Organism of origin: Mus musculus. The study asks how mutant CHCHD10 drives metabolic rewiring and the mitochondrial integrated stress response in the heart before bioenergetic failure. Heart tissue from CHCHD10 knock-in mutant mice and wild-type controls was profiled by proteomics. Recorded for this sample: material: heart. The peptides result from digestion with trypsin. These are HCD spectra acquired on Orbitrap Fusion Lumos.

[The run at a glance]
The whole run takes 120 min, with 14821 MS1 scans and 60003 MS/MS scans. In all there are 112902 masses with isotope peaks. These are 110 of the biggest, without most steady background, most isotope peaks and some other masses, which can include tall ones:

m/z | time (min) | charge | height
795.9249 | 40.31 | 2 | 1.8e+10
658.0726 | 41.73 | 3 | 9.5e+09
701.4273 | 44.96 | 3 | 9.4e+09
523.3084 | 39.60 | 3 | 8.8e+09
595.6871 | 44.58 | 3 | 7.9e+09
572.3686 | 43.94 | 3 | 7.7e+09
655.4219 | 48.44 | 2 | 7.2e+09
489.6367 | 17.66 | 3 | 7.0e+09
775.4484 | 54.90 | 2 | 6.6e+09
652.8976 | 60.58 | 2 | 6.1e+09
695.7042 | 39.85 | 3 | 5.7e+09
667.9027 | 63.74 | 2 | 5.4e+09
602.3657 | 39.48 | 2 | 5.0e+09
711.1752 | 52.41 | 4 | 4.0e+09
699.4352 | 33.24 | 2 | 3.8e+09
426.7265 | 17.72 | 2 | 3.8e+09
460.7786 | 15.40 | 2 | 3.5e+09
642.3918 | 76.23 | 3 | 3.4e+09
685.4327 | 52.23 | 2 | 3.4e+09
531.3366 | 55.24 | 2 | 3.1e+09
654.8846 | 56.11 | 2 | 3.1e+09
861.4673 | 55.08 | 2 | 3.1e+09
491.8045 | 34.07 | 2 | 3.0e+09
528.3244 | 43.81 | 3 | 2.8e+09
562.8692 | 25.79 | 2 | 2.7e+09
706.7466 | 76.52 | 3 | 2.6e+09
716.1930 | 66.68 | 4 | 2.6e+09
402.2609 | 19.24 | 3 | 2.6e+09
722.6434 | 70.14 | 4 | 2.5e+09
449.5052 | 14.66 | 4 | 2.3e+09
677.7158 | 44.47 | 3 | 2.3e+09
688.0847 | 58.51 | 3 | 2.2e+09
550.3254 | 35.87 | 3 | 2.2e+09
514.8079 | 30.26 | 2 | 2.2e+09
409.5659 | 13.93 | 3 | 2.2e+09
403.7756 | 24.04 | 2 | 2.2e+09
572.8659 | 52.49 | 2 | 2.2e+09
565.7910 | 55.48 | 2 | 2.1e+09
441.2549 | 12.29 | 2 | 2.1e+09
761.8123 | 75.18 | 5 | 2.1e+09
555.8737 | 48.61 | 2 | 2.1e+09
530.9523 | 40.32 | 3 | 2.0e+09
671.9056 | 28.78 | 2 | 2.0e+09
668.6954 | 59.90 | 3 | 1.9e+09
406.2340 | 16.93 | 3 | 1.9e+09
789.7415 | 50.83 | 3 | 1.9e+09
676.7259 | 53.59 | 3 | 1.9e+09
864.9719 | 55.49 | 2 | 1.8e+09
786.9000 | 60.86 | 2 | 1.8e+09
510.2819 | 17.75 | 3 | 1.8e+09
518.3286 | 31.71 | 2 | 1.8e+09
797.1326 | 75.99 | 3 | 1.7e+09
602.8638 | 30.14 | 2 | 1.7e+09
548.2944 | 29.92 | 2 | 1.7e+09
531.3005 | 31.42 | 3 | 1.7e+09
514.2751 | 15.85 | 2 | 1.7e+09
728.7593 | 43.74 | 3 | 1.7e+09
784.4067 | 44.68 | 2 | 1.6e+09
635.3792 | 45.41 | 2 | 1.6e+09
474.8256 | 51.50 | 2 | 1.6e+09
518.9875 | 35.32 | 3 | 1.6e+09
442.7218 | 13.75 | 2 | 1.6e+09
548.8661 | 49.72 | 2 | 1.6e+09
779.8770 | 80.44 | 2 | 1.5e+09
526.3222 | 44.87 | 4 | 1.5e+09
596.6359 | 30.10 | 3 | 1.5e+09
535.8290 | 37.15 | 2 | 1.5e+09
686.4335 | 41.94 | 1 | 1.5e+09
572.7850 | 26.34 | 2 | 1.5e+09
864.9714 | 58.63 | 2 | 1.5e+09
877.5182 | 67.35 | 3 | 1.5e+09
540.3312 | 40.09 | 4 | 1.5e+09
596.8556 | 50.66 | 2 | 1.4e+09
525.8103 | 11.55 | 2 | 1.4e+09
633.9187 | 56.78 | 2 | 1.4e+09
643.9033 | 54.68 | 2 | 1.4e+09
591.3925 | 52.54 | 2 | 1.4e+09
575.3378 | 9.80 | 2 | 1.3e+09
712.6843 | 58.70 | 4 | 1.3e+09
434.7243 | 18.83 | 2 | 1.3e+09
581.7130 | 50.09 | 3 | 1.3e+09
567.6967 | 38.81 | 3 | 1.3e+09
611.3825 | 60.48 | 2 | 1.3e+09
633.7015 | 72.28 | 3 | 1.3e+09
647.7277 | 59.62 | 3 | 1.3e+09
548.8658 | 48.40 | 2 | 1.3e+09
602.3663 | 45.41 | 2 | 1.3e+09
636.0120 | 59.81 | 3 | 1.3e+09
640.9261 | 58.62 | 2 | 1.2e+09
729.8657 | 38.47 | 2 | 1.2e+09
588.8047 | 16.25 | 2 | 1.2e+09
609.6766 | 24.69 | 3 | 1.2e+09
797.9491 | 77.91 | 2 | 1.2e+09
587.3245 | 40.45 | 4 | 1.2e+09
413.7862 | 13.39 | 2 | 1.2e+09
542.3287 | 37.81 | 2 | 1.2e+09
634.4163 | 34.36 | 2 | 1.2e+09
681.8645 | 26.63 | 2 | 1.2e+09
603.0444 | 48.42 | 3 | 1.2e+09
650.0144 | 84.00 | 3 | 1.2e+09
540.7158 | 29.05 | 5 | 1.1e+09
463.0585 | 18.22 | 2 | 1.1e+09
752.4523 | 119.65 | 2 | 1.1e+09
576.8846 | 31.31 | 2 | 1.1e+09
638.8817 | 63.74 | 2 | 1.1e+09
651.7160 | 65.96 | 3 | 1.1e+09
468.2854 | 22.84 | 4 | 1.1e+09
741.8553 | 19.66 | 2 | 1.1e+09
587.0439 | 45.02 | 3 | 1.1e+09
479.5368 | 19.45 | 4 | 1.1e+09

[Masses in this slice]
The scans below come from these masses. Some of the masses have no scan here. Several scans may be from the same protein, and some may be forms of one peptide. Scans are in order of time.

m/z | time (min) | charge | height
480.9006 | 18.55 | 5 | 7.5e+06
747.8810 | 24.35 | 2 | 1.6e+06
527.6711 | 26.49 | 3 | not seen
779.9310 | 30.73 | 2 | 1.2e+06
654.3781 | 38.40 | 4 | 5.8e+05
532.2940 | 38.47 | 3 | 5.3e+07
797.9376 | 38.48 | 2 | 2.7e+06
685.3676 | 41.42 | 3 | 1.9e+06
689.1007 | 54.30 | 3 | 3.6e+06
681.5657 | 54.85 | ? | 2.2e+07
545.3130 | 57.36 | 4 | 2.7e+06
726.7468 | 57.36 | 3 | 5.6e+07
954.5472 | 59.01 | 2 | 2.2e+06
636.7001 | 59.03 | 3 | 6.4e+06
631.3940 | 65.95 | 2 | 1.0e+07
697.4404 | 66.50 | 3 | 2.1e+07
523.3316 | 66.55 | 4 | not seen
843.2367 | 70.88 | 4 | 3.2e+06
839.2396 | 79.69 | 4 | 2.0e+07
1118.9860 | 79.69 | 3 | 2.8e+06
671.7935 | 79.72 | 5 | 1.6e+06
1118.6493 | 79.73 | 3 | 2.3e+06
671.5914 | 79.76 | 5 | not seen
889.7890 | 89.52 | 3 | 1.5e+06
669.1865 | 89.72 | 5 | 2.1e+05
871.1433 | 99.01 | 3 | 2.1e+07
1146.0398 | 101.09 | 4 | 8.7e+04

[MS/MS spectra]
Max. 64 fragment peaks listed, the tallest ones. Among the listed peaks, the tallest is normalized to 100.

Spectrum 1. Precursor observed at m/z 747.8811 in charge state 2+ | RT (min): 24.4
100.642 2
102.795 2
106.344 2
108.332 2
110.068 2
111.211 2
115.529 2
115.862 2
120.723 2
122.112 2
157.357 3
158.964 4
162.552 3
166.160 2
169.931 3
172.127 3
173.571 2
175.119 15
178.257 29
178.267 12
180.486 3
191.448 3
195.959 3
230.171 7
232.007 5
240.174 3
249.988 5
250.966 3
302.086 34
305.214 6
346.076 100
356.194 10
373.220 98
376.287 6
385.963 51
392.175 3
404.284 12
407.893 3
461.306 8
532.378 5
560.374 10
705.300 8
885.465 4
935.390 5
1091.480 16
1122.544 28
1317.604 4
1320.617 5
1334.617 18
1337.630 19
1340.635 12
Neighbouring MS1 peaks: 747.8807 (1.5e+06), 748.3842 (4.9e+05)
Peptide: (+304.21)-VGVTEGC(+57.02)DPTR
Certainty: 0.99
Alternatives: n/a
Protein: Filamin-C (Flnc, Q8VHX6)
Labelled peaks:
175.119  y1
373.220  y3
705.300  y6
935.390  y8
1091.480  y10
404.284  b1
461.306  b2
560.374  b3
1122.544  b8
356.194  y3-NH3
376.287  a1
532.378  a3
305.214  tag ion

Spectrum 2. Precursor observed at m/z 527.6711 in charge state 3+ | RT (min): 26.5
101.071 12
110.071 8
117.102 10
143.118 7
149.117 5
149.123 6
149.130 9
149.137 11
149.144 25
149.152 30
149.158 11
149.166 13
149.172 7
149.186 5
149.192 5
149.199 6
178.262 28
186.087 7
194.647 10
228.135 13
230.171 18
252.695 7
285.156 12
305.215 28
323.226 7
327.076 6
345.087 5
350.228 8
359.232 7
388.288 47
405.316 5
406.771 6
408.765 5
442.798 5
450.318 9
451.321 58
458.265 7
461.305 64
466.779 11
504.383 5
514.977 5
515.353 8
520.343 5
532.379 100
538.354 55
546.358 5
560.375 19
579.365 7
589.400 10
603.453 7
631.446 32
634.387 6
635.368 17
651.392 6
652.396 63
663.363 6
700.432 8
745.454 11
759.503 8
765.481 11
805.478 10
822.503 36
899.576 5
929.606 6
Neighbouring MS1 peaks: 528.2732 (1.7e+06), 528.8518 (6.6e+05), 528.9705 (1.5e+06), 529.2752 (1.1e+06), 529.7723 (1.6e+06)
Peptide: VK(+304.21)VQGLNSK(+304.21)
Certainty: 0.99
Alternatives: n/a
Protein: Filamin-C (Flnc, Q8VHX6)
Labelled peaks:
451.321  y1
538.354  y2
652.396  y3
765.481  y4
822.503  y5
532.379  b2
631.446  b3
759.503  b4
408.765  b5++
929.606  b6
520.343  y2-H2O
634.387  y3-H2O
635.368  y3-NH3
805.478  y5-NH3
466.779  y6-H2O++
515.353  b2-NH3
504.383  a2
603.453  a3
186.087  internal QG
228.135  internal VQ
285.156  internal VQG
101.071  imm(Q)
305.215  tag ion

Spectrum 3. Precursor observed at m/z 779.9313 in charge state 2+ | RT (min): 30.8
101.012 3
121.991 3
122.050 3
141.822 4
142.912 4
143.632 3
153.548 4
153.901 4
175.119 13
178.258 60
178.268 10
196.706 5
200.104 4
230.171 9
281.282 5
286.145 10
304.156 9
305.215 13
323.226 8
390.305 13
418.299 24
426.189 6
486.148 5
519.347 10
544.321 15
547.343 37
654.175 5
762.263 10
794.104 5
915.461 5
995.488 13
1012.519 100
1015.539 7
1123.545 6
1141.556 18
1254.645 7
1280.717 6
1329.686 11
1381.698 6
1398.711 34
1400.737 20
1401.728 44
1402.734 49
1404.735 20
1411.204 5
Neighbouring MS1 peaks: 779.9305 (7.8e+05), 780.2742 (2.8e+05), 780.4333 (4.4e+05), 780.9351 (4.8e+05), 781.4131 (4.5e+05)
Peptide: (+304.21)-LEPGGGAEAQAVR
Certainty: 0.90
Alternatives: n/a
Protein: Filamin-C (Flnc, Q8VHX6)
Labelled peaks:
175.119  y1
544.321  y5
915.461  y10
1012.519  y11
1141.556  y12
418.299  b1
547.343  b2
1015.539  b8
995.488  y11-NH3
1123.545  y12-H2O
390.305  a1
519.347  a2
200.104  internal AQ
305.215  tag ion

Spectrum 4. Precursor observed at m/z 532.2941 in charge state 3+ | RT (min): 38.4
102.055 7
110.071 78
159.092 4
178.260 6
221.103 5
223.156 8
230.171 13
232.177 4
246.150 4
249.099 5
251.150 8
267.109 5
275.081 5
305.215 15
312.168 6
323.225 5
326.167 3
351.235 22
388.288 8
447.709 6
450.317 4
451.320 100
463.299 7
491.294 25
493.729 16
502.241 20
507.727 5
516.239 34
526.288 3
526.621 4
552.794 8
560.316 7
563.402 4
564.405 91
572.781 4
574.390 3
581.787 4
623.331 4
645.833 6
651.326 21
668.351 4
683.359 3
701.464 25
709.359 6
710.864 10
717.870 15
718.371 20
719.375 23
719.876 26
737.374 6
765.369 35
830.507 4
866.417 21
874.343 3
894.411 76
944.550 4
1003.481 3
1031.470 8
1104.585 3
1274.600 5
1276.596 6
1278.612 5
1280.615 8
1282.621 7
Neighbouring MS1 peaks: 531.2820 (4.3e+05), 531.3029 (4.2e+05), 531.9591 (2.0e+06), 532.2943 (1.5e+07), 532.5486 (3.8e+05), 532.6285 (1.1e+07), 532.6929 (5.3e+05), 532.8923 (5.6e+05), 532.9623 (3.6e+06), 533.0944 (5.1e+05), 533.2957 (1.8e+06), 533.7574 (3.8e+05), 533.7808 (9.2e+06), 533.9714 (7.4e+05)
Peptide: (+304.21)-WC(+57.02)NEHLK(+304.21)
Certainty: 0.99
Alternatives: n/a
Protein: Filamin-C (Flnc, Q8VHX6) (or a close relative)
Labelled peaks:
451.320  y1
564.405  y2
701.464  y3
351.235  y3++
830.507  y4
944.550  y5
1104.585  y6
552.794  y6++
491.294  b1
651.326  b2
765.369  b3
894.411  b4
1031.470  b5
516.239  b5++
572.781  b6++
507.727  b5-NH3++
463.299  a1
623.331  a2
737.374  a3
866.417  a4
1003.481  a5
526.288  precursor-H2O+++
526.621  precursor-NH3+++
223.156  internal HL-CO
249.099  internal EH-H2O
251.150  internal HL
267.109  internal EH
275.081  internal C(+57.02)N
102.055  imm(E)
110.071  imm(H)
159.092  imm(W)
305.215  tag ion

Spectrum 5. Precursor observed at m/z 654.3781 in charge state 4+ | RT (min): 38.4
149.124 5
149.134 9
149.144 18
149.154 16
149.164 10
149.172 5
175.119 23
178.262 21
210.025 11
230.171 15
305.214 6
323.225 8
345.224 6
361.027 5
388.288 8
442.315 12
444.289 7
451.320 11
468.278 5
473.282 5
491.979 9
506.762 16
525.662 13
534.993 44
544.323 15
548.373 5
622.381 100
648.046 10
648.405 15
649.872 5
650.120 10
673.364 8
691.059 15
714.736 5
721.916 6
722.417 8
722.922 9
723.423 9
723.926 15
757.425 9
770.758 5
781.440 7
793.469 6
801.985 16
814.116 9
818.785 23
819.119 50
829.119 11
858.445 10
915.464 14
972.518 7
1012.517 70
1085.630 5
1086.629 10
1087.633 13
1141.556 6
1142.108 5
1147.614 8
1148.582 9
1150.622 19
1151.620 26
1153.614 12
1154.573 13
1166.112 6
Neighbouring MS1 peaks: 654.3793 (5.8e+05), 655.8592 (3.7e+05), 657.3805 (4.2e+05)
Relative to scan 3, this peptide measures about 1055.64 Da heavier. Shared peaks include scan 3's y1, y5, y10, y11 and y12.
Peptide: (+304.21)-RPIPC(+57.02)K(+304.21)LEPGGGAEAQAVR
Certainty: 0.99
Alternatives: n/a
Protein: Filamin-C (Flnc, Q8VHX6)
Labelled peaks:
175.119  y1
345.224  y3
473.282  y4
544.323  y5
673.364  y6
858.445  y9
915.464  y10
1012.517  y11
506.762  y11++
1141.556  y12
972.518  y16++
491.979  b7+++
801.985  b8++
534.993  b8+++
648.046  b13+++
691.059  b14+++
714.736  b15+++
757.425  b16+++
793.469  b8-NH3++
649.872  precursor-H2O++++
650.120  precursor-NH3++++
305.214  tag ion

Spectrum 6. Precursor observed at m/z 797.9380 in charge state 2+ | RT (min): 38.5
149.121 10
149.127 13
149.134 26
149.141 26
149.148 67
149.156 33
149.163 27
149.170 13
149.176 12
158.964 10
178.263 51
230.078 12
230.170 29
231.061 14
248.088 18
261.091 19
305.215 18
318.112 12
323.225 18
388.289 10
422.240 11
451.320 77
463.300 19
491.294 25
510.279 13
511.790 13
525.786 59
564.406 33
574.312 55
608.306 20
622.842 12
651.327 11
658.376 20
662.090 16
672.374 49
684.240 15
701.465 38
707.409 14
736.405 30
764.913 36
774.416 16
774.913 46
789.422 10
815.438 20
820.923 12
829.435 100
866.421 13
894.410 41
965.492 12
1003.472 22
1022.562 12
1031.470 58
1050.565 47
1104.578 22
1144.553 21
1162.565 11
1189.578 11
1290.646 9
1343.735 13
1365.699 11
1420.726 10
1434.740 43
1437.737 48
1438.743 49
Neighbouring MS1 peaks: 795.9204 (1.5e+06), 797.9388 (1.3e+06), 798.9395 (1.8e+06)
Same neutral mass as scan 4, in a different charge state and at about the same time. Recurring here: scan 4's b1, b2, b4, b5, y1, y2, y3 and y6.
Peptide: (+304.21)-WC(+57.02)NEHLK(+304.21)
Certainty: 0.99
Alternatives: n/a
Protein: Filamin-C (Flnc, Q8VHX6) (or a close relative)
Labelled peaks:
451.320  y1
564.406  y2
701.465  y3
1104.578  y6
491.294  b1
651.327  b2
894.410  b4
1031.470  b5
1144.553  b6
463.300  a1
866.421  a4
1003.472  a5
789.422  precursor-NH3++
305.215  tag ion

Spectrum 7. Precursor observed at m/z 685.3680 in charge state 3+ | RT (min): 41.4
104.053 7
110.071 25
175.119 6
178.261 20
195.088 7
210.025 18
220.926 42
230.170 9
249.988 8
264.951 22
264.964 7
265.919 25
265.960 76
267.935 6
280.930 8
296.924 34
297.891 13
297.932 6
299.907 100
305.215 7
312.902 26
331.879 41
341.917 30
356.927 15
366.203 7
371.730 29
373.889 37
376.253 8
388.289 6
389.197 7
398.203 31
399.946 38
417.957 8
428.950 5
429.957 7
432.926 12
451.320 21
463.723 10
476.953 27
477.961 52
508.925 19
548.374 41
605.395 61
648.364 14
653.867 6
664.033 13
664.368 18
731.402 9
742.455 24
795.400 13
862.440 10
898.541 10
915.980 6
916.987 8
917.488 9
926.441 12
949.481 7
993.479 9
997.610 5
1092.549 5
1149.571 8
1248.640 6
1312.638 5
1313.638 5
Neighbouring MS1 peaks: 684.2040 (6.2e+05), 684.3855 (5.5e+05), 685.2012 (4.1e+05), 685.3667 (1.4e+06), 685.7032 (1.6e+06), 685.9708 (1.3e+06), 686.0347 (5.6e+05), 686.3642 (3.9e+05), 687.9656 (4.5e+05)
Peptide: (+304.21)-AGTNM(+15.99)MMVGVHGPK(+304.21)
Certainty: 0.99
Alternatives: n/a
Protein: Filamin-C (Flnc, Q8VHX6)
Labelled peaks:
451.320  y1
548.374  y2
605.395  y3
742.455  y4
371.730  y4++
898.541  y6
997.610  y7
376.253  b1
648.364  b4
795.400  b5
926.441  b6
1312.638  b10
731.402  b5-CH4SO
862.440  b6-CH4SO
993.479  b7-CH4SO
1092.549  b8-CH4SO
1149.571  b9-CH4SO
1248.640  b10-CH4SO
664.033  precursor-CH4SO+++
104.053  imm(M)
110.071  imm(H)
305.215  tag ion
664.368  precursor-CH4SO+++ isotope
1313.638  b10 isotope

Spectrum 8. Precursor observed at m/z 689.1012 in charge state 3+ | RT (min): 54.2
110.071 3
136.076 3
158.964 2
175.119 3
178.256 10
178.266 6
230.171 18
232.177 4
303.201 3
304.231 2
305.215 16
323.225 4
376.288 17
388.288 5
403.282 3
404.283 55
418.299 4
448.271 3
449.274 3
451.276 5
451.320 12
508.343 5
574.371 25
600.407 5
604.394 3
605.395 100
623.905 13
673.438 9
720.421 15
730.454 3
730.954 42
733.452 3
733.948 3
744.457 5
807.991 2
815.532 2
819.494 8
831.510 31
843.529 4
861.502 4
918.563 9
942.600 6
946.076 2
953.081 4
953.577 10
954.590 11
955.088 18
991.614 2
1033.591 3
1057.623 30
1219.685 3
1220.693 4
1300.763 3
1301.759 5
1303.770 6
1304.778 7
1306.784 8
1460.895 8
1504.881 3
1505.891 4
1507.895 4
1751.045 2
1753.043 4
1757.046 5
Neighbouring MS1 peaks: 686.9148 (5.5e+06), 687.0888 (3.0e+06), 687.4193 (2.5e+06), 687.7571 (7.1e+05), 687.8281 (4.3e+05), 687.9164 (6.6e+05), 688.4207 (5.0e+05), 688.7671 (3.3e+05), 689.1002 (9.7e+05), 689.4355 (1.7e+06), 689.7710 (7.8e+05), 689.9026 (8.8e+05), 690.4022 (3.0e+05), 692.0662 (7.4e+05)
Peptide: (+304.21)-VPVK(+304.21)DVVDPGK(+304.21)
Certainty: 0.99
Alternatives: n/a
Protein: Filamin-C (Flnc, Q8VHX6)
Labelled peaks:
451.320  y1
508.343  y2
605.395  y3
303.201  y3++
720.421  y4
819.494  y5
918.563  y6
1033.591  y7
733.452  y8++
831.510  y10++
404.283  b1
600.407  b3
574.371  b5++
623.905  b6++
673.438  b7++
1460.895  b8
730.954  b8++
807.991  b10++
376.288  a1
744.457  internal PVK(+304.21)D
843.529  internal PVK(+304.21)DV
942.600  internal PVK(+304.21)DVV
305.215  tag ion
733.948  y8++ isotope

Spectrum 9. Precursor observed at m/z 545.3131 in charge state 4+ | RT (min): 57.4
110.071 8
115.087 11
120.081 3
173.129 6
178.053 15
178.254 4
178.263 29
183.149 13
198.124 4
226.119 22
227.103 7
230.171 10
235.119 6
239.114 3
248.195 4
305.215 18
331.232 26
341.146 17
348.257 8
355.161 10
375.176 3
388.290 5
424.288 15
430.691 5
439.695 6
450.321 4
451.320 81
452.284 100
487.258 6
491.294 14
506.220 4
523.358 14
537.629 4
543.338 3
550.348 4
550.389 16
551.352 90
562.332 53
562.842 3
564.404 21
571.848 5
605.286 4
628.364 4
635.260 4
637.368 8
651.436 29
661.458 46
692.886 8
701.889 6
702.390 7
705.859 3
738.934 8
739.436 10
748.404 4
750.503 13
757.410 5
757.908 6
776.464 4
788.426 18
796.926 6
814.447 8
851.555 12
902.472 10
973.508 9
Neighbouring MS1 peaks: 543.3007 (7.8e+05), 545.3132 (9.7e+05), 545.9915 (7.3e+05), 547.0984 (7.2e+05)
Peptide: (+304.21)-FVPQEMGPHTVTVK(+304.21)
Certainty: 0.99
Alternatives: n/a
Protein: Filamin-C (Flnc, Q8VHX6)
Labelled peaks:
451.320  y1
550.389  y2
651.436  y3
750.503  y4
851.555  y5
543.338  y7++
571.848  y8++
637.368  y9++
701.889  y10++
814.447  y12++
452.284  b1
551.352  b2
776.464  b4
562.842  y8-H2O++
628.364  y9-H2O++
692.886  y10-H2O++
757.410  y11-NH3++
705.859  b10-H2O++
424.288  a1
523.358  a2
198.124  internal PQ-CO
226.119  internal PQ
235.119  internal PH
239.114  internal HT
355.161  internal PQE
110.071  imm(H)
120.081  imm(F)
305.215  tag ion
702.390  y10++ isotope
757.908  y11-NH3++ isotope

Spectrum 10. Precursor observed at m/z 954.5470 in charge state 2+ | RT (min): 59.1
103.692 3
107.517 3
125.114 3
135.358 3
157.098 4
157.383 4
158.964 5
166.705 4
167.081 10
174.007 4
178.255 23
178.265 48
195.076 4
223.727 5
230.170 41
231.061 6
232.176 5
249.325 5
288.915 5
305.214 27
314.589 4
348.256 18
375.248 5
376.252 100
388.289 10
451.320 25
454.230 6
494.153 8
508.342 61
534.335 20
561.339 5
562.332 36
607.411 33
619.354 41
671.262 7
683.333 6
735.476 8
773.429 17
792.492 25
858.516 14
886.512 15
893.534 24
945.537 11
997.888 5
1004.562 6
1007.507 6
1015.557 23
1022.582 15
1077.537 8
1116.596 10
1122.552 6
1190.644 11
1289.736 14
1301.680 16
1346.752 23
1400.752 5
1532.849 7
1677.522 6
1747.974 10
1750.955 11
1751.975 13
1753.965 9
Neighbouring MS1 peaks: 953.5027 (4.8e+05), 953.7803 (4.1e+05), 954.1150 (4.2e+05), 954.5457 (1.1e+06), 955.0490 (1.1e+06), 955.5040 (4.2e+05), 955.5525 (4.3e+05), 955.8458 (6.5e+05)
Peptide: (+304.21)-AWGPGLETGQVGK(+304.21)
Certainty: 0.99
Alternatives: n/a
Protein: Filamin-C (Flnc, Q8VHX6)
Labelled peaks:
451.320  y1
508.342  y2
607.411  y3
735.476  y4
792.492  y5
893.534  y6
1022.582  y7
1289.736  y10
1346.752  y11
1532.849  y12
376.252  b1
562.332  b2
619.354  b3
773.429  b5
886.512  b6
1015.557  b7
1116.596  b8
1301.680  b10
1400.752  b11
1004.562  y7-H2O
348.256  a1
534.335  a2
858.516  a6
945.537  precursor-H2O++
157.098  internal VG
305.214  tag ion

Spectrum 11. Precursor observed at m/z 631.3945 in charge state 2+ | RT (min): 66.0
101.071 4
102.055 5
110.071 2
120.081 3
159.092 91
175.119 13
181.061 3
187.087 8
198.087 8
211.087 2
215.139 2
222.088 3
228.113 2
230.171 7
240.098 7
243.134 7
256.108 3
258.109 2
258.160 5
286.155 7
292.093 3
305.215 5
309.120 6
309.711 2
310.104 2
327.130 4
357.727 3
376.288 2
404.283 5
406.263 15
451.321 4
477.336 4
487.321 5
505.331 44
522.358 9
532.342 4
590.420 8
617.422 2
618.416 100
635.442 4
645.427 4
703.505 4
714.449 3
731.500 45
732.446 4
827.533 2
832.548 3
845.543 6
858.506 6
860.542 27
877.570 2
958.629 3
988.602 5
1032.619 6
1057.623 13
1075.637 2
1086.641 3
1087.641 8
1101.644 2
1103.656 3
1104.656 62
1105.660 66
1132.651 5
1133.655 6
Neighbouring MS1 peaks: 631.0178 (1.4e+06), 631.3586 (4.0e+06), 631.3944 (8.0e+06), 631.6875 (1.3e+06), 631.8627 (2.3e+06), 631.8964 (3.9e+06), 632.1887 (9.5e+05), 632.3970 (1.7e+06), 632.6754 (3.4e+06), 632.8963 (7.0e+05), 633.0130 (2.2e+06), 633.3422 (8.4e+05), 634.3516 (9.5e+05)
Peptide: (+304.21)-VQLSLLER
Certainty: 0.90
Alternatives: n/a
Protein: Monofunctional C1-tetrahydrofolate synthase, mitochondrial (Mthfd1l, Q3V3R1)
Labelled peaks:
175.119  y1
858.506  y7
404.283  b1
532.342  b2
645.427  b3
845.543  b5
958.629  b6
714.449  b4-H2O
827.533  b5-H2O
376.288  a1
101.071  imm(Q)
102.055  imm(E)
305.215  tag ion

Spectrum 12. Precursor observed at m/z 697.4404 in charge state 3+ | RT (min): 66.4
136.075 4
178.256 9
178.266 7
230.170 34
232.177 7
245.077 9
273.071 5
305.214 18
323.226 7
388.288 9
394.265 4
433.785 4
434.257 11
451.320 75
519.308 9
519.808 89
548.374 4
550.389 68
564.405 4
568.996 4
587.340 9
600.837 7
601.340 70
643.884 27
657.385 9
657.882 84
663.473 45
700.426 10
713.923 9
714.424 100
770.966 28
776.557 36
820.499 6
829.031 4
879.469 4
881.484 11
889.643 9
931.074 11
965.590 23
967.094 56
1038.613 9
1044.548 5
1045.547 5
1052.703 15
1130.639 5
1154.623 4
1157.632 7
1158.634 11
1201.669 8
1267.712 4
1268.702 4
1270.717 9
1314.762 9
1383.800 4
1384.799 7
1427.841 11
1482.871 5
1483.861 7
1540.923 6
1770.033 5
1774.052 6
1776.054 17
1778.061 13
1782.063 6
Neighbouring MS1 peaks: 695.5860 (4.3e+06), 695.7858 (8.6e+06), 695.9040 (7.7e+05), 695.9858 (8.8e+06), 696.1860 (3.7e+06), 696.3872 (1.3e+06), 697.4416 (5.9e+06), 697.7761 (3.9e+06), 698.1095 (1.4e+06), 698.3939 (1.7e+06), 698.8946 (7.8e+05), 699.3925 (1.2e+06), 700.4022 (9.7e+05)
Peptide: (+304.21)-EK(+304.21)GDYILIVK(+304.21)
Certainty: 0.99
Alternatives: n/a
Protein: Filamin-C (Flnc, Q8VHX6)
Labelled peaks:
451.320  y1
550.389  y2
663.473  y3
776.557  y4
889.643  y5
1052.703  y6
829.031  y9++
434.257  b1
433.785  b2++
1038.613  b4
519.808  b4++
1201.669  b5
601.340  b5++
1314.762  b6
657.882  b6++
1427.841  b7
714.424  b7++
1540.923  b8
770.966  b8++
820.499  b9++
136.075  imm(Y)
305.214  tag ion

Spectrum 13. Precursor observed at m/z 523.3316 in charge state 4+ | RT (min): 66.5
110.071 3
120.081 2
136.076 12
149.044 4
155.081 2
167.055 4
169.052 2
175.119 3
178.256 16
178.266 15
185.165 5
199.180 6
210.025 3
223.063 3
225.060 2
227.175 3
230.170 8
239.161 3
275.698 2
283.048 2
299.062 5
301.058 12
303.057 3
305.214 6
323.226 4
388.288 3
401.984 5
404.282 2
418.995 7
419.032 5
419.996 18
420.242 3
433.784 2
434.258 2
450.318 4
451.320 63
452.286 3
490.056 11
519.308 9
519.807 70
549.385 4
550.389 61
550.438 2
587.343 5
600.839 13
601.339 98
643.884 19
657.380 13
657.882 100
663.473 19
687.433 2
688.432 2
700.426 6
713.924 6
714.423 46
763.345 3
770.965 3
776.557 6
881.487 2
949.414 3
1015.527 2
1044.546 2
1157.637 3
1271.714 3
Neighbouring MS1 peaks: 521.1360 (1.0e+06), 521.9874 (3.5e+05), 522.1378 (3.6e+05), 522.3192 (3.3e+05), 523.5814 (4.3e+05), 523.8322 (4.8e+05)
The same neutral mass as scan 12, at another charge and at about the same time. Shared peaks include scan 12's b5++, b6++, b7++, b8++, y1, y2, y3 and y4.
Peptide: (+304.21)-EK(+304.21)GDYILIVK(+304.21)
Certainty: 0.99
Alternatives: n/a
Protein: Filamin-C (Flnc, Q8VHX6)
Labelled peaks:
451.320  y1
550.389  y2
275.698  y2++
663.473  y3
776.557  y4
434.258  b1
433.784  b2++
519.807  b4++
601.339  b5++
657.882  b6++
714.423  b7++
770.965  b8++
199.180  internal IL-CO
227.175  internal IL
136.076  imm(Y)
305.214  tag ion

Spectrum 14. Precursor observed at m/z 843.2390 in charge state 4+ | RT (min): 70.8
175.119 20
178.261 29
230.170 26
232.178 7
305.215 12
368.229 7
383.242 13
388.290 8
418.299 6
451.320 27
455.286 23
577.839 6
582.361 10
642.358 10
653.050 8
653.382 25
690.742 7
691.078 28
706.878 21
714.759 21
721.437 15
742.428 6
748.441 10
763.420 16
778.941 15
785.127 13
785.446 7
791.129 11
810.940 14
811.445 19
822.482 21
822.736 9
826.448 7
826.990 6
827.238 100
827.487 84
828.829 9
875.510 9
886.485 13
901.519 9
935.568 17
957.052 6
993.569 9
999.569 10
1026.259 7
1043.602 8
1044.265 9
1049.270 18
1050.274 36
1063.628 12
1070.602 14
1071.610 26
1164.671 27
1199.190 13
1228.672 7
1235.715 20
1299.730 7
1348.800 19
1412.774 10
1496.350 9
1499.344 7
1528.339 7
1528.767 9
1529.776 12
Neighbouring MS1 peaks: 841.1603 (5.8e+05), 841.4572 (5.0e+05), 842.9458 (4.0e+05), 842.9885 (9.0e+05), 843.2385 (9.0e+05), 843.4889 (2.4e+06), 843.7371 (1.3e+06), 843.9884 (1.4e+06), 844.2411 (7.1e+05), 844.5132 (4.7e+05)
Peptide: (+304.21)-K(+304.21)GDSSAEELK(+304.21)LATQLTGPVM(+15.99)PIR
Certainty: 0.99
Alternatives: n/a
Protein: Large ribosomal subunit protein eL13 (Rpl13, P47963)
Labelled peaks:
175.119  y1
886.485  y8
999.569  y9
1228.672  y11
455.286  b3++
577.839  b6++
642.358  b7++
706.878  b8++
763.420  b9++
653.382  b10+++
691.078  b11+++
714.759  b12+++
748.441  b13+++
791.129  b14+++
828.829  b15+++
368.229  y3-NH3
721.437  y7-CH4SO
822.482  y8-CH4SO
935.568  y9-CH4SO
1063.628  y10-CH4SO
1164.671  y11-CH4SO
1235.715  y12-CH4SO
1348.800  y13-CH4SO
827.238  precursor-CH4SO++++
305.215  tag ion
827.487  precursor-CH4SO++++ isotope

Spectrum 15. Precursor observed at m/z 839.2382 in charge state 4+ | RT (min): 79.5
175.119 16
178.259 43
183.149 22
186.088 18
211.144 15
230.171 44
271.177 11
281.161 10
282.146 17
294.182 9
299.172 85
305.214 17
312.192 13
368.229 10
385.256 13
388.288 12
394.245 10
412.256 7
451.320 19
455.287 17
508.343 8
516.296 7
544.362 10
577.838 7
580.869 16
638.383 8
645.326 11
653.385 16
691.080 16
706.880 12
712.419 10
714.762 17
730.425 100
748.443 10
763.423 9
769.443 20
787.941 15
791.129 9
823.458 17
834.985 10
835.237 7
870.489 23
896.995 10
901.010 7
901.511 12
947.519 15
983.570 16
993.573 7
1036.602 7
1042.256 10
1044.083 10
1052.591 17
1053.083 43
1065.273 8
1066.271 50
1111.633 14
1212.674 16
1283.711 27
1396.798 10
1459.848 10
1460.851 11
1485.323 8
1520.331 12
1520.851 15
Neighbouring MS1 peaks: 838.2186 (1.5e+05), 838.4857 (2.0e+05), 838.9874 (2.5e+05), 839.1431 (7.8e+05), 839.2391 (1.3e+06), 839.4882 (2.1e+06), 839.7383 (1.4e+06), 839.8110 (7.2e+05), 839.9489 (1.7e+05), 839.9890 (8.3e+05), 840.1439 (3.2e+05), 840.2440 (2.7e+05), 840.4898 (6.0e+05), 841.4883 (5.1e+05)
Against scan 14, the neutral mass is about 16.00 Da lighter. Shared peaks include scan 14's b8++, b9++, b10+++, b11+++, b12+++, b13+++, b14+++ and y1. Shifted by that mass: scan 14's y8 to 870.489, y9 to 983.570, y11 to 1212.674.
Peptide: (+304.21)-K(+304.21)GDSSAEELK(+304.21)LATQLTGPVMPIR
Certainty: 0.99
Alternatives: n/a
Protein: Large ribosomal subunit protein eL13 (Rpl13, P47963)
Labelled peaks:
175.119  y1
385.256  y3
516.296  y4
712.419  y6
769.443  y7
870.489  y8
983.570  y9
1111.633  y10
1212.674  y11
1396.798  y13
455.287  b3++
577.838  b6++
1283.711  b7
706.880  b8++
763.423  b9++
653.385  b10+++
691.080  b11+++
714.762  b12+++
748.443  b13+++
791.129  b14+++
271.177  y2-NH3
368.229  y3-NH3
834.985  precursor-NH3++++
305.214  tag ion
835.237  precursor-NH3++++ isotope

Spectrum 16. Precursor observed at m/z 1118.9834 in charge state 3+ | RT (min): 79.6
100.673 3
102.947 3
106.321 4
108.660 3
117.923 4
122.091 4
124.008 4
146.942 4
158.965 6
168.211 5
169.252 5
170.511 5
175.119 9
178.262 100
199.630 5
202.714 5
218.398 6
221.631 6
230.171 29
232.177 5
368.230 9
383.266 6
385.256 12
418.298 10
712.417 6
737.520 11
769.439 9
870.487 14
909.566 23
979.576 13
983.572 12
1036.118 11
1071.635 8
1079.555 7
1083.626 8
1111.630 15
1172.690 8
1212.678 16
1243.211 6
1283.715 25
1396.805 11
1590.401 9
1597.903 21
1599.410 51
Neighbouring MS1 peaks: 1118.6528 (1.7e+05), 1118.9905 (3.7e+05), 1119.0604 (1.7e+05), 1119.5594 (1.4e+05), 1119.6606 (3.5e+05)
Peptide: (+304.21)-K(+304.21)GDSSAEELK(+304.21)LATQLTGPVMPIR as its M+1 isotope
Certainty: 0.99
Alternatives: n/a
Protein: Large ribosomal subunit protein eL13 (Rpl13, P47963)
Labelled peaks:
175.119  y1
385.256  y3
712.417  y6
769.439  y7
870.487  y8
983.572  y9
1111.630  y10
1212.678  y11
1396.805  y13
737.520  b1
909.566  b3
1083.626  b5
1283.715  b7
979.576  b10++
1036.118  b11++
1071.635  b12++
1590.401  b22++
368.230  y3-NH3

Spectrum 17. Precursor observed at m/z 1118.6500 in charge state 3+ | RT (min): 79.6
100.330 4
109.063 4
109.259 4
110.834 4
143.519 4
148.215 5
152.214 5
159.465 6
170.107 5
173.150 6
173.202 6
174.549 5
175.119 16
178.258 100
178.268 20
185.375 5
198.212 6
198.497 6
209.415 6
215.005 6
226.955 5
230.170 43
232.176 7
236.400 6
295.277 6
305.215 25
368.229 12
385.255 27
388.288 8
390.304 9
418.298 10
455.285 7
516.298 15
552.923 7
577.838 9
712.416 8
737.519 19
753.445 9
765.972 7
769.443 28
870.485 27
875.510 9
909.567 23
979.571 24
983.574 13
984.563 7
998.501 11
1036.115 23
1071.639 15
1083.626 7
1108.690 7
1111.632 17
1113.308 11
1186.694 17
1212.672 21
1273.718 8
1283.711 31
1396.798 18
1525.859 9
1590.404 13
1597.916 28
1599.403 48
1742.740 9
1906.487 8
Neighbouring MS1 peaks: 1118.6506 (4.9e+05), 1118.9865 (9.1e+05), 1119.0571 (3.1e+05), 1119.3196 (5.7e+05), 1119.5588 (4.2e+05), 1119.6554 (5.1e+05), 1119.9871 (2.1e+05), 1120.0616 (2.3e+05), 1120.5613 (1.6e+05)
The same neutral mass as scan 15, at another charge and at about the same time. The peaks in common include that scan's y4, y6, y7, y8, y9, y10, y11 and y13.
Peptide: (+304.21)-K(+304.21)GDSSAEELK(+304.21)LATQLTGPVMPIR
Certainty: 0.99
Alternatives: n/a
Protein: Large ribosomal subunit protein eL13 (Rpl13, P47963)
Labelled peaks:
175.119  y1
385.255  y3
516.298  y4
712.416  y6
769.443  y7
870.485  y8
983.574  y9
1111.632  y10
1212.672  y11
1396.798  y13
737.519  b1
909.567  b3
455.285  b3++
1083.626  b5
577.838  b6++
1283.711  b7
1525.859  b9
979.571  b10++
1036.115  b11++
1071.639  b12++
1590.404  b22++
368.229  y3-NH3
305.215  tag ion

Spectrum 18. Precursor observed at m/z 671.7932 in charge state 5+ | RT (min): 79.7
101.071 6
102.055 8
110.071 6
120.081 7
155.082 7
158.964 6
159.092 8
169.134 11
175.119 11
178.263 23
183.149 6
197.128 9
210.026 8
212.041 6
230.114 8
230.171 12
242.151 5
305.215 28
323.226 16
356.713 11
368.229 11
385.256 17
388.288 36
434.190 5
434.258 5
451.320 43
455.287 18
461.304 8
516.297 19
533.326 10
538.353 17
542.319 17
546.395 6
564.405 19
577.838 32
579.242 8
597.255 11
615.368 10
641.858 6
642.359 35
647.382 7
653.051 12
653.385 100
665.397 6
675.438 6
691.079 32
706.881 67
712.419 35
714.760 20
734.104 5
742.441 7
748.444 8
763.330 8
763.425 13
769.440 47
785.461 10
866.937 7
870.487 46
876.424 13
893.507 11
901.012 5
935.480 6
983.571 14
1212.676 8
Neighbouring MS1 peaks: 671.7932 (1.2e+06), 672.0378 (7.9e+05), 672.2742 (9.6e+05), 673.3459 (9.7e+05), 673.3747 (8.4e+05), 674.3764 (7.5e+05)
Peptide: (+304.21)-K(+304.21)GDSSAEELK(+304.21)LATQLTGPVMPIR as its M+1 isotope
Certainty: 0.98
Alternatives: n/a
Protein: Large ribosomal subunit protein eL13 (Rpl13, P47963)
Labelled peaks:
175.119  y1
385.256  y3
516.297  y4
615.368  y5
712.419  y6
356.713  y6++
769.440  y7
870.487  y8
983.571  y9
1212.676  y11
455.287  b3++
542.319  b5++
577.838  b6++
642.359  b7++
706.881  b8++
763.425  b9++
653.385  b10+++
691.079  b11+++
714.760  b12+++
748.444  b13+++
368.229  y3-NH3
155.082  internal GP
169.134  internal PV-CO
197.128  internal PV
230.114  internal TQ
242.151  internal QL
546.395  internal LK(+304.21)
675.438  internal ELK(+304.21)
101.071  imm(Q)
102.055  imm(E)
305.215  tag ion

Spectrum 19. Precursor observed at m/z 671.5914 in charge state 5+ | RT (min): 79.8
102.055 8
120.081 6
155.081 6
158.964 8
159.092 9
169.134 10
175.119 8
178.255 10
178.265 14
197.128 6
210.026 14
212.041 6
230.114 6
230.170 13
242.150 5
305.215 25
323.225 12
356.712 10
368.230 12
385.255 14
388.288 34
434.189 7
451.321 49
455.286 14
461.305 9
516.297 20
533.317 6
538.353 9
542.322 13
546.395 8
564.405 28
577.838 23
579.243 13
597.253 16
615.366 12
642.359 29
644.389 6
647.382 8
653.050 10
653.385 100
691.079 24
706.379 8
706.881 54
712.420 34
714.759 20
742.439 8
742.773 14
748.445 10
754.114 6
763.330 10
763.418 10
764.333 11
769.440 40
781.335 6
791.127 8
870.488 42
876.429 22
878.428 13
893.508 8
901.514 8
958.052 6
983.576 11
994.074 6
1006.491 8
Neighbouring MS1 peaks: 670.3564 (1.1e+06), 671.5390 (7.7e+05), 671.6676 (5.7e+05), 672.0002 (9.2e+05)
The same neutral mass as scan 15, at another charge and at about the same time. Recurring here: scan 15's b14+++, y1, y3, y4, y6, y7, y8 and y9.
Peptide: (+304.21)-K(+304.21)GDSSAEELK(+304.21)LATQLTGPVMPIR
Certainty: 0.99
Alternatives: n/a
Protein: Large ribosomal subunit protein eL13 (Rpl13, P47963)
Labelled peaks:
175.119  y1
385.255  y3
516.297  y4
615.366  y5
712.420  y6
356.712  y6++
769.440  y7
870.488  y8
983.576  y9
455.286  b3++
542.322  b5++
577.838  b6++
642.359  b7++
706.881  b8++
763.418  b9++
653.385  b10+++
691.079  b11+++
714.759  b12+++
748.445  b13+++
791.127  b14+++
368.230  y3-NH3
533.317  b5-H2O++
155.081  internal GP
169.134  internal PV-CO
197.128  internal PV
230.114  internal TQ
242.150  internal QL
546.395  internal LK(+304.21)
102.055  imm(E)
305.215  tag ion

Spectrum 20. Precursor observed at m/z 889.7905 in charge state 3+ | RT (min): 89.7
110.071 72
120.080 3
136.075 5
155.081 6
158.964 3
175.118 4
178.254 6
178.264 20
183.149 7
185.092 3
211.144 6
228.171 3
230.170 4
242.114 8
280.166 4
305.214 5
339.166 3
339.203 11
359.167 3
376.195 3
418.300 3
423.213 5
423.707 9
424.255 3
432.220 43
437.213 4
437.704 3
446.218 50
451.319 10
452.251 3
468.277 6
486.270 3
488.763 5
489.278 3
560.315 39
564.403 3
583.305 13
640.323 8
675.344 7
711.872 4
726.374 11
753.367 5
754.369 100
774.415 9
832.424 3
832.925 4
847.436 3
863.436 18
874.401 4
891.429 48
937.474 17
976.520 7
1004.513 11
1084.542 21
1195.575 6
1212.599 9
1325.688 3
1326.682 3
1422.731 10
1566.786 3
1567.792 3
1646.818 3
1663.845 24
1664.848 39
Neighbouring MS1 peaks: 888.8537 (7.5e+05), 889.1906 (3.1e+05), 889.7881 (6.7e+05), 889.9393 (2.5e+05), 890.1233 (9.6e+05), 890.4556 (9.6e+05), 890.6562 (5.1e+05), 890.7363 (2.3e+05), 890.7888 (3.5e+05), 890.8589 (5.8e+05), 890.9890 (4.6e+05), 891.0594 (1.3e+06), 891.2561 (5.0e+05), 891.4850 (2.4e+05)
Peptide: (+304.21)-YDGNHIPGSPLQFYVDAINSR
Certainty: 0.99
Alternatives: n/a
Protein: Filamin-C (Flnc, Q8VHX6)
Labelled peaks:
175.118  y1
376.195  y3
489.278  y4
560.315  y5
675.344  y6
774.415  y7
937.474  y8
1084.542  y9
1212.599  y10
1325.688  y11
1422.731  y12
711.872  y12++
1566.786  y14
1663.845  y15
832.424  y15++
468.277  b1
583.305  b2
640.323  b3
754.369  b4
891.429  b5
446.218  b5++
1004.513  b6
359.167  y3-NH3
1195.575  y10-NH3
1646.818  y15-NH3
874.401  b5-NH3
437.213  b5-H2O++
437.704  b5-NH3++
726.374  a4
863.436  a5
976.520  a6
155.081  internal PG
183.149  internal IP-CO
185.092  internal SP
211.144  internal IP
242.114  internal PGS
339.166  internal PGSP
339.203  internal PLQ
452.251  internal PGSPL
486.270  internal PLQF
110.071  imm(H)
120.080  imm(F)
136.075  imm(Y)
305.214  tag ion
832.925  y15++ isotope
1326.682  y11 isotope
1567.792  y14 isotope
1664.848  y15 isotope

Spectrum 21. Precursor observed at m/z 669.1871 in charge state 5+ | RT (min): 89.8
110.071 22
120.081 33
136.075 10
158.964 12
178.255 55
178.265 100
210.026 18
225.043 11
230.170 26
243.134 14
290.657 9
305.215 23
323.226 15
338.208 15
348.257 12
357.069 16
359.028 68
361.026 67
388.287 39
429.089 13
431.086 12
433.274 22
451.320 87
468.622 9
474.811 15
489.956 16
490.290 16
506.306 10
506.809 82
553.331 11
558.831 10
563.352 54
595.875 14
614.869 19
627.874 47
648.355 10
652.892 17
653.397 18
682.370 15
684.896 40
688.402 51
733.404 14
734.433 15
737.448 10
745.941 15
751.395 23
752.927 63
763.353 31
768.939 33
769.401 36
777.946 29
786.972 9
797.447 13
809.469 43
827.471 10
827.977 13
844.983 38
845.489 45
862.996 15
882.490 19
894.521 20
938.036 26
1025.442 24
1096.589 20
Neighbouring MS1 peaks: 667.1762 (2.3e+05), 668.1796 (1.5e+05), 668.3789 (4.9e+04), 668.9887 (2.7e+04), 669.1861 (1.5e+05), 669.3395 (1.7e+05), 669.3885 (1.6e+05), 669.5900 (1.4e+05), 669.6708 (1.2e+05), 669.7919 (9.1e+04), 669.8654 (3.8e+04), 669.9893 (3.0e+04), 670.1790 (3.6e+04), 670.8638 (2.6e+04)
Peptide: (+304.21)-QM(+15.99)K(+304.21)LENVSVALEFLEREHIK(+304.21)
Certainty: 0.99
Alternatives: n/a
Protein: Filamin-C (Flnc, Q8VHX6)
Labelled peaks:
451.320  y1
614.869  y7++
688.402  y8++
752.927  y9++
809.469  y10++
844.983  y11++
894.521  y12++
938.036  y13++
553.331  y18^5
433.274  b1
506.809  b3++
563.352  b4++
627.874  b5++
684.896  b6++
734.433  b7++
777.946  b8++
827.471  b9++
862.996  b10++
768.939  b8-H2O++
243.134  internal LE
110.071  imm(H)
120.081  imm(F)
305.215  tag ion
827.977  b9++ isotope
845.489  y11++ isotope

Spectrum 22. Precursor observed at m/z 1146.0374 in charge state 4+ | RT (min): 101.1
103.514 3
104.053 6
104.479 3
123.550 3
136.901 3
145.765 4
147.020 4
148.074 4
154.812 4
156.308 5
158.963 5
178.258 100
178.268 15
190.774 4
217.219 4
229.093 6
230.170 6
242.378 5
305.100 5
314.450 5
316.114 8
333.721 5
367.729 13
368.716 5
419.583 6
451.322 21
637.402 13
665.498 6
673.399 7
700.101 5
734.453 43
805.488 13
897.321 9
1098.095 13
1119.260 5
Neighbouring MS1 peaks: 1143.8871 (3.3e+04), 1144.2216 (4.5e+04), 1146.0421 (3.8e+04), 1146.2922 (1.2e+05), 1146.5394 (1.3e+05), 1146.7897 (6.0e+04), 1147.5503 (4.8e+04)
Peptide: (+42.01)-MMNNSNYSDASGLGLVDEADEMPSTEK(+304.21)DLAEDAPWK(+304.21)
Certainty: 0.60
Alternatives: other - 0.40
Protein: Filamin-C (Flnc, Q8VHX6), if the peptide is right
Labelled peaks:
451.322  y1
637.402  y2
734.453  y3
367.729  y3++
805.488  y4
1098.095  y14++
305.100  b2
897.321  b7
316.114  internal DEA
104.053  imm(M)

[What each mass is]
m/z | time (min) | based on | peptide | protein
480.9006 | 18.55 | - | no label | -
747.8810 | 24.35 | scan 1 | (+304.21)-VGVTEGC(+57.02)DPTR | Flnc
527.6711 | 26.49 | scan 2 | VK(+304.21)VQGLNSK(+304.21) | Flnc
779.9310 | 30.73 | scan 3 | (+304.21)-LEPGGGAEAQAVR | Flnc
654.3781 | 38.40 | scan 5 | (+304.21)-RPIPC(+57.02)K(+304.21)LEPGGGAEAQAVR | Flnc
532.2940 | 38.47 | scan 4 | (+304.21)-WC(+57.02)NEHLK(+304.21) | Flnc (or a close relative)
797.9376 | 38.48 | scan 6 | (+304.21)-WC(+57.02)NEHLK(+304.21) | Flnc (or a close relative)
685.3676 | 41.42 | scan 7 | (+304.21)-AGTNM(+15.99)MMVGVHGPK(+304.21) | Flnc
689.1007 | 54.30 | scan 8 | (+304.21)-VPVK(+304.21)DVVDPGK(+304.21) | Flnc
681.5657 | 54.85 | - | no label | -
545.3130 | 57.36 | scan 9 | (+304.21)-FVPQEMGPHTVTVK(+304.21) | Flnc
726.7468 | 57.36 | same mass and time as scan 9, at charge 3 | (+304.21)-FVPQEMGPHTVTVK(+304.21) | Flnc
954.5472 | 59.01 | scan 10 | (+304.21)-AWGPGLETGQVGK(+304.21) | Flnc
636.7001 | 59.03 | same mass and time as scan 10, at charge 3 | (+304.21)-AWGPGLETGQVGK(+304.21) | Flnc
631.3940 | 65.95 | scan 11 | (+304.21)-VQLSLLER | Mthfd1l
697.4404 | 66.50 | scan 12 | (+304.21)-EK(+304.21)GDYILIVK(+304.21) | Flnc
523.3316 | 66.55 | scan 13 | (+304.21)-EK(+304.21)GDYILIVK(+304.21) | Flnc
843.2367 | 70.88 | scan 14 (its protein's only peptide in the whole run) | (+304.21)-K(+304.21)GDSSAEELK(+304.21)LATQLTGPVM(+15.99)PIR | Rpl13 (rests on one peptide)
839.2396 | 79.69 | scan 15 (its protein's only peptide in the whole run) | (+304.21)-K(+304.21)GDSSAEELK(+304.21)LATQLTGPVMPIR | Rpl13 (rests on one peptide)
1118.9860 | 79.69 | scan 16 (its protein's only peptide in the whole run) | (+304.21)-K(+304.21)GDSSAEELK(+304.21)LATQLTGPVMPIR as its M+1 isotope | Rpl13 (rests on one peptide)
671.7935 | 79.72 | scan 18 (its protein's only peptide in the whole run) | (+304.21)-K(+304.21)GDSSAEELK(+304.21)LATQLTGPVMPIR as its M+1 isotope | Rpl13 (rests on one peptide)
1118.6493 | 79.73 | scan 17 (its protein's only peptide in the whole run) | (+304.21)-K(+304.21)GDSSAEELK(+304.21)LATQLTGPVMPIR | Rpl13 (rests on one peptide)
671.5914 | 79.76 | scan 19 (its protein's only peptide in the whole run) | (+304.21)-K(+304.21)GDSSAEELK(+304.21)LATQLTGPVMPIR | Rpl13 (rests on one peptide)
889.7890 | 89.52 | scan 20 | (+304.21)-YDGNHIPGSPLQFYVDAINSR | Flnc
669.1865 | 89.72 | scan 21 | (+304.21)-QM(+15.99)K(+304.21)LENVSVALEFLEREHIK(+304.21) | Flnc
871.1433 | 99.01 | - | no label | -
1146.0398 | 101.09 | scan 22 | (+42.01)-MMNNSNYSDASGLGLVDEADEMPSTEK(+304.21)DLAEDAPWK(+304.21) (uncertain) | Flnc, if the peptide is right

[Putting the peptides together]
- Scans 1, 2, 3, 4, 5, 6, 7, 8, 9, 10, 12, 13, 20 and 21: 12 peptides of Filamin-C (Flnc, Q8VHX6). These scans cover residues 46-52, 95-114, 577-589, 970-978, 1010-1028, 1343-1353, 1436-1446, 1841-1861, 2279-2292, 2664-2677 and 2701-2710 of its 2726 residues. 1 of the peptides could also come from a close relative. Scan 22 may belong here too.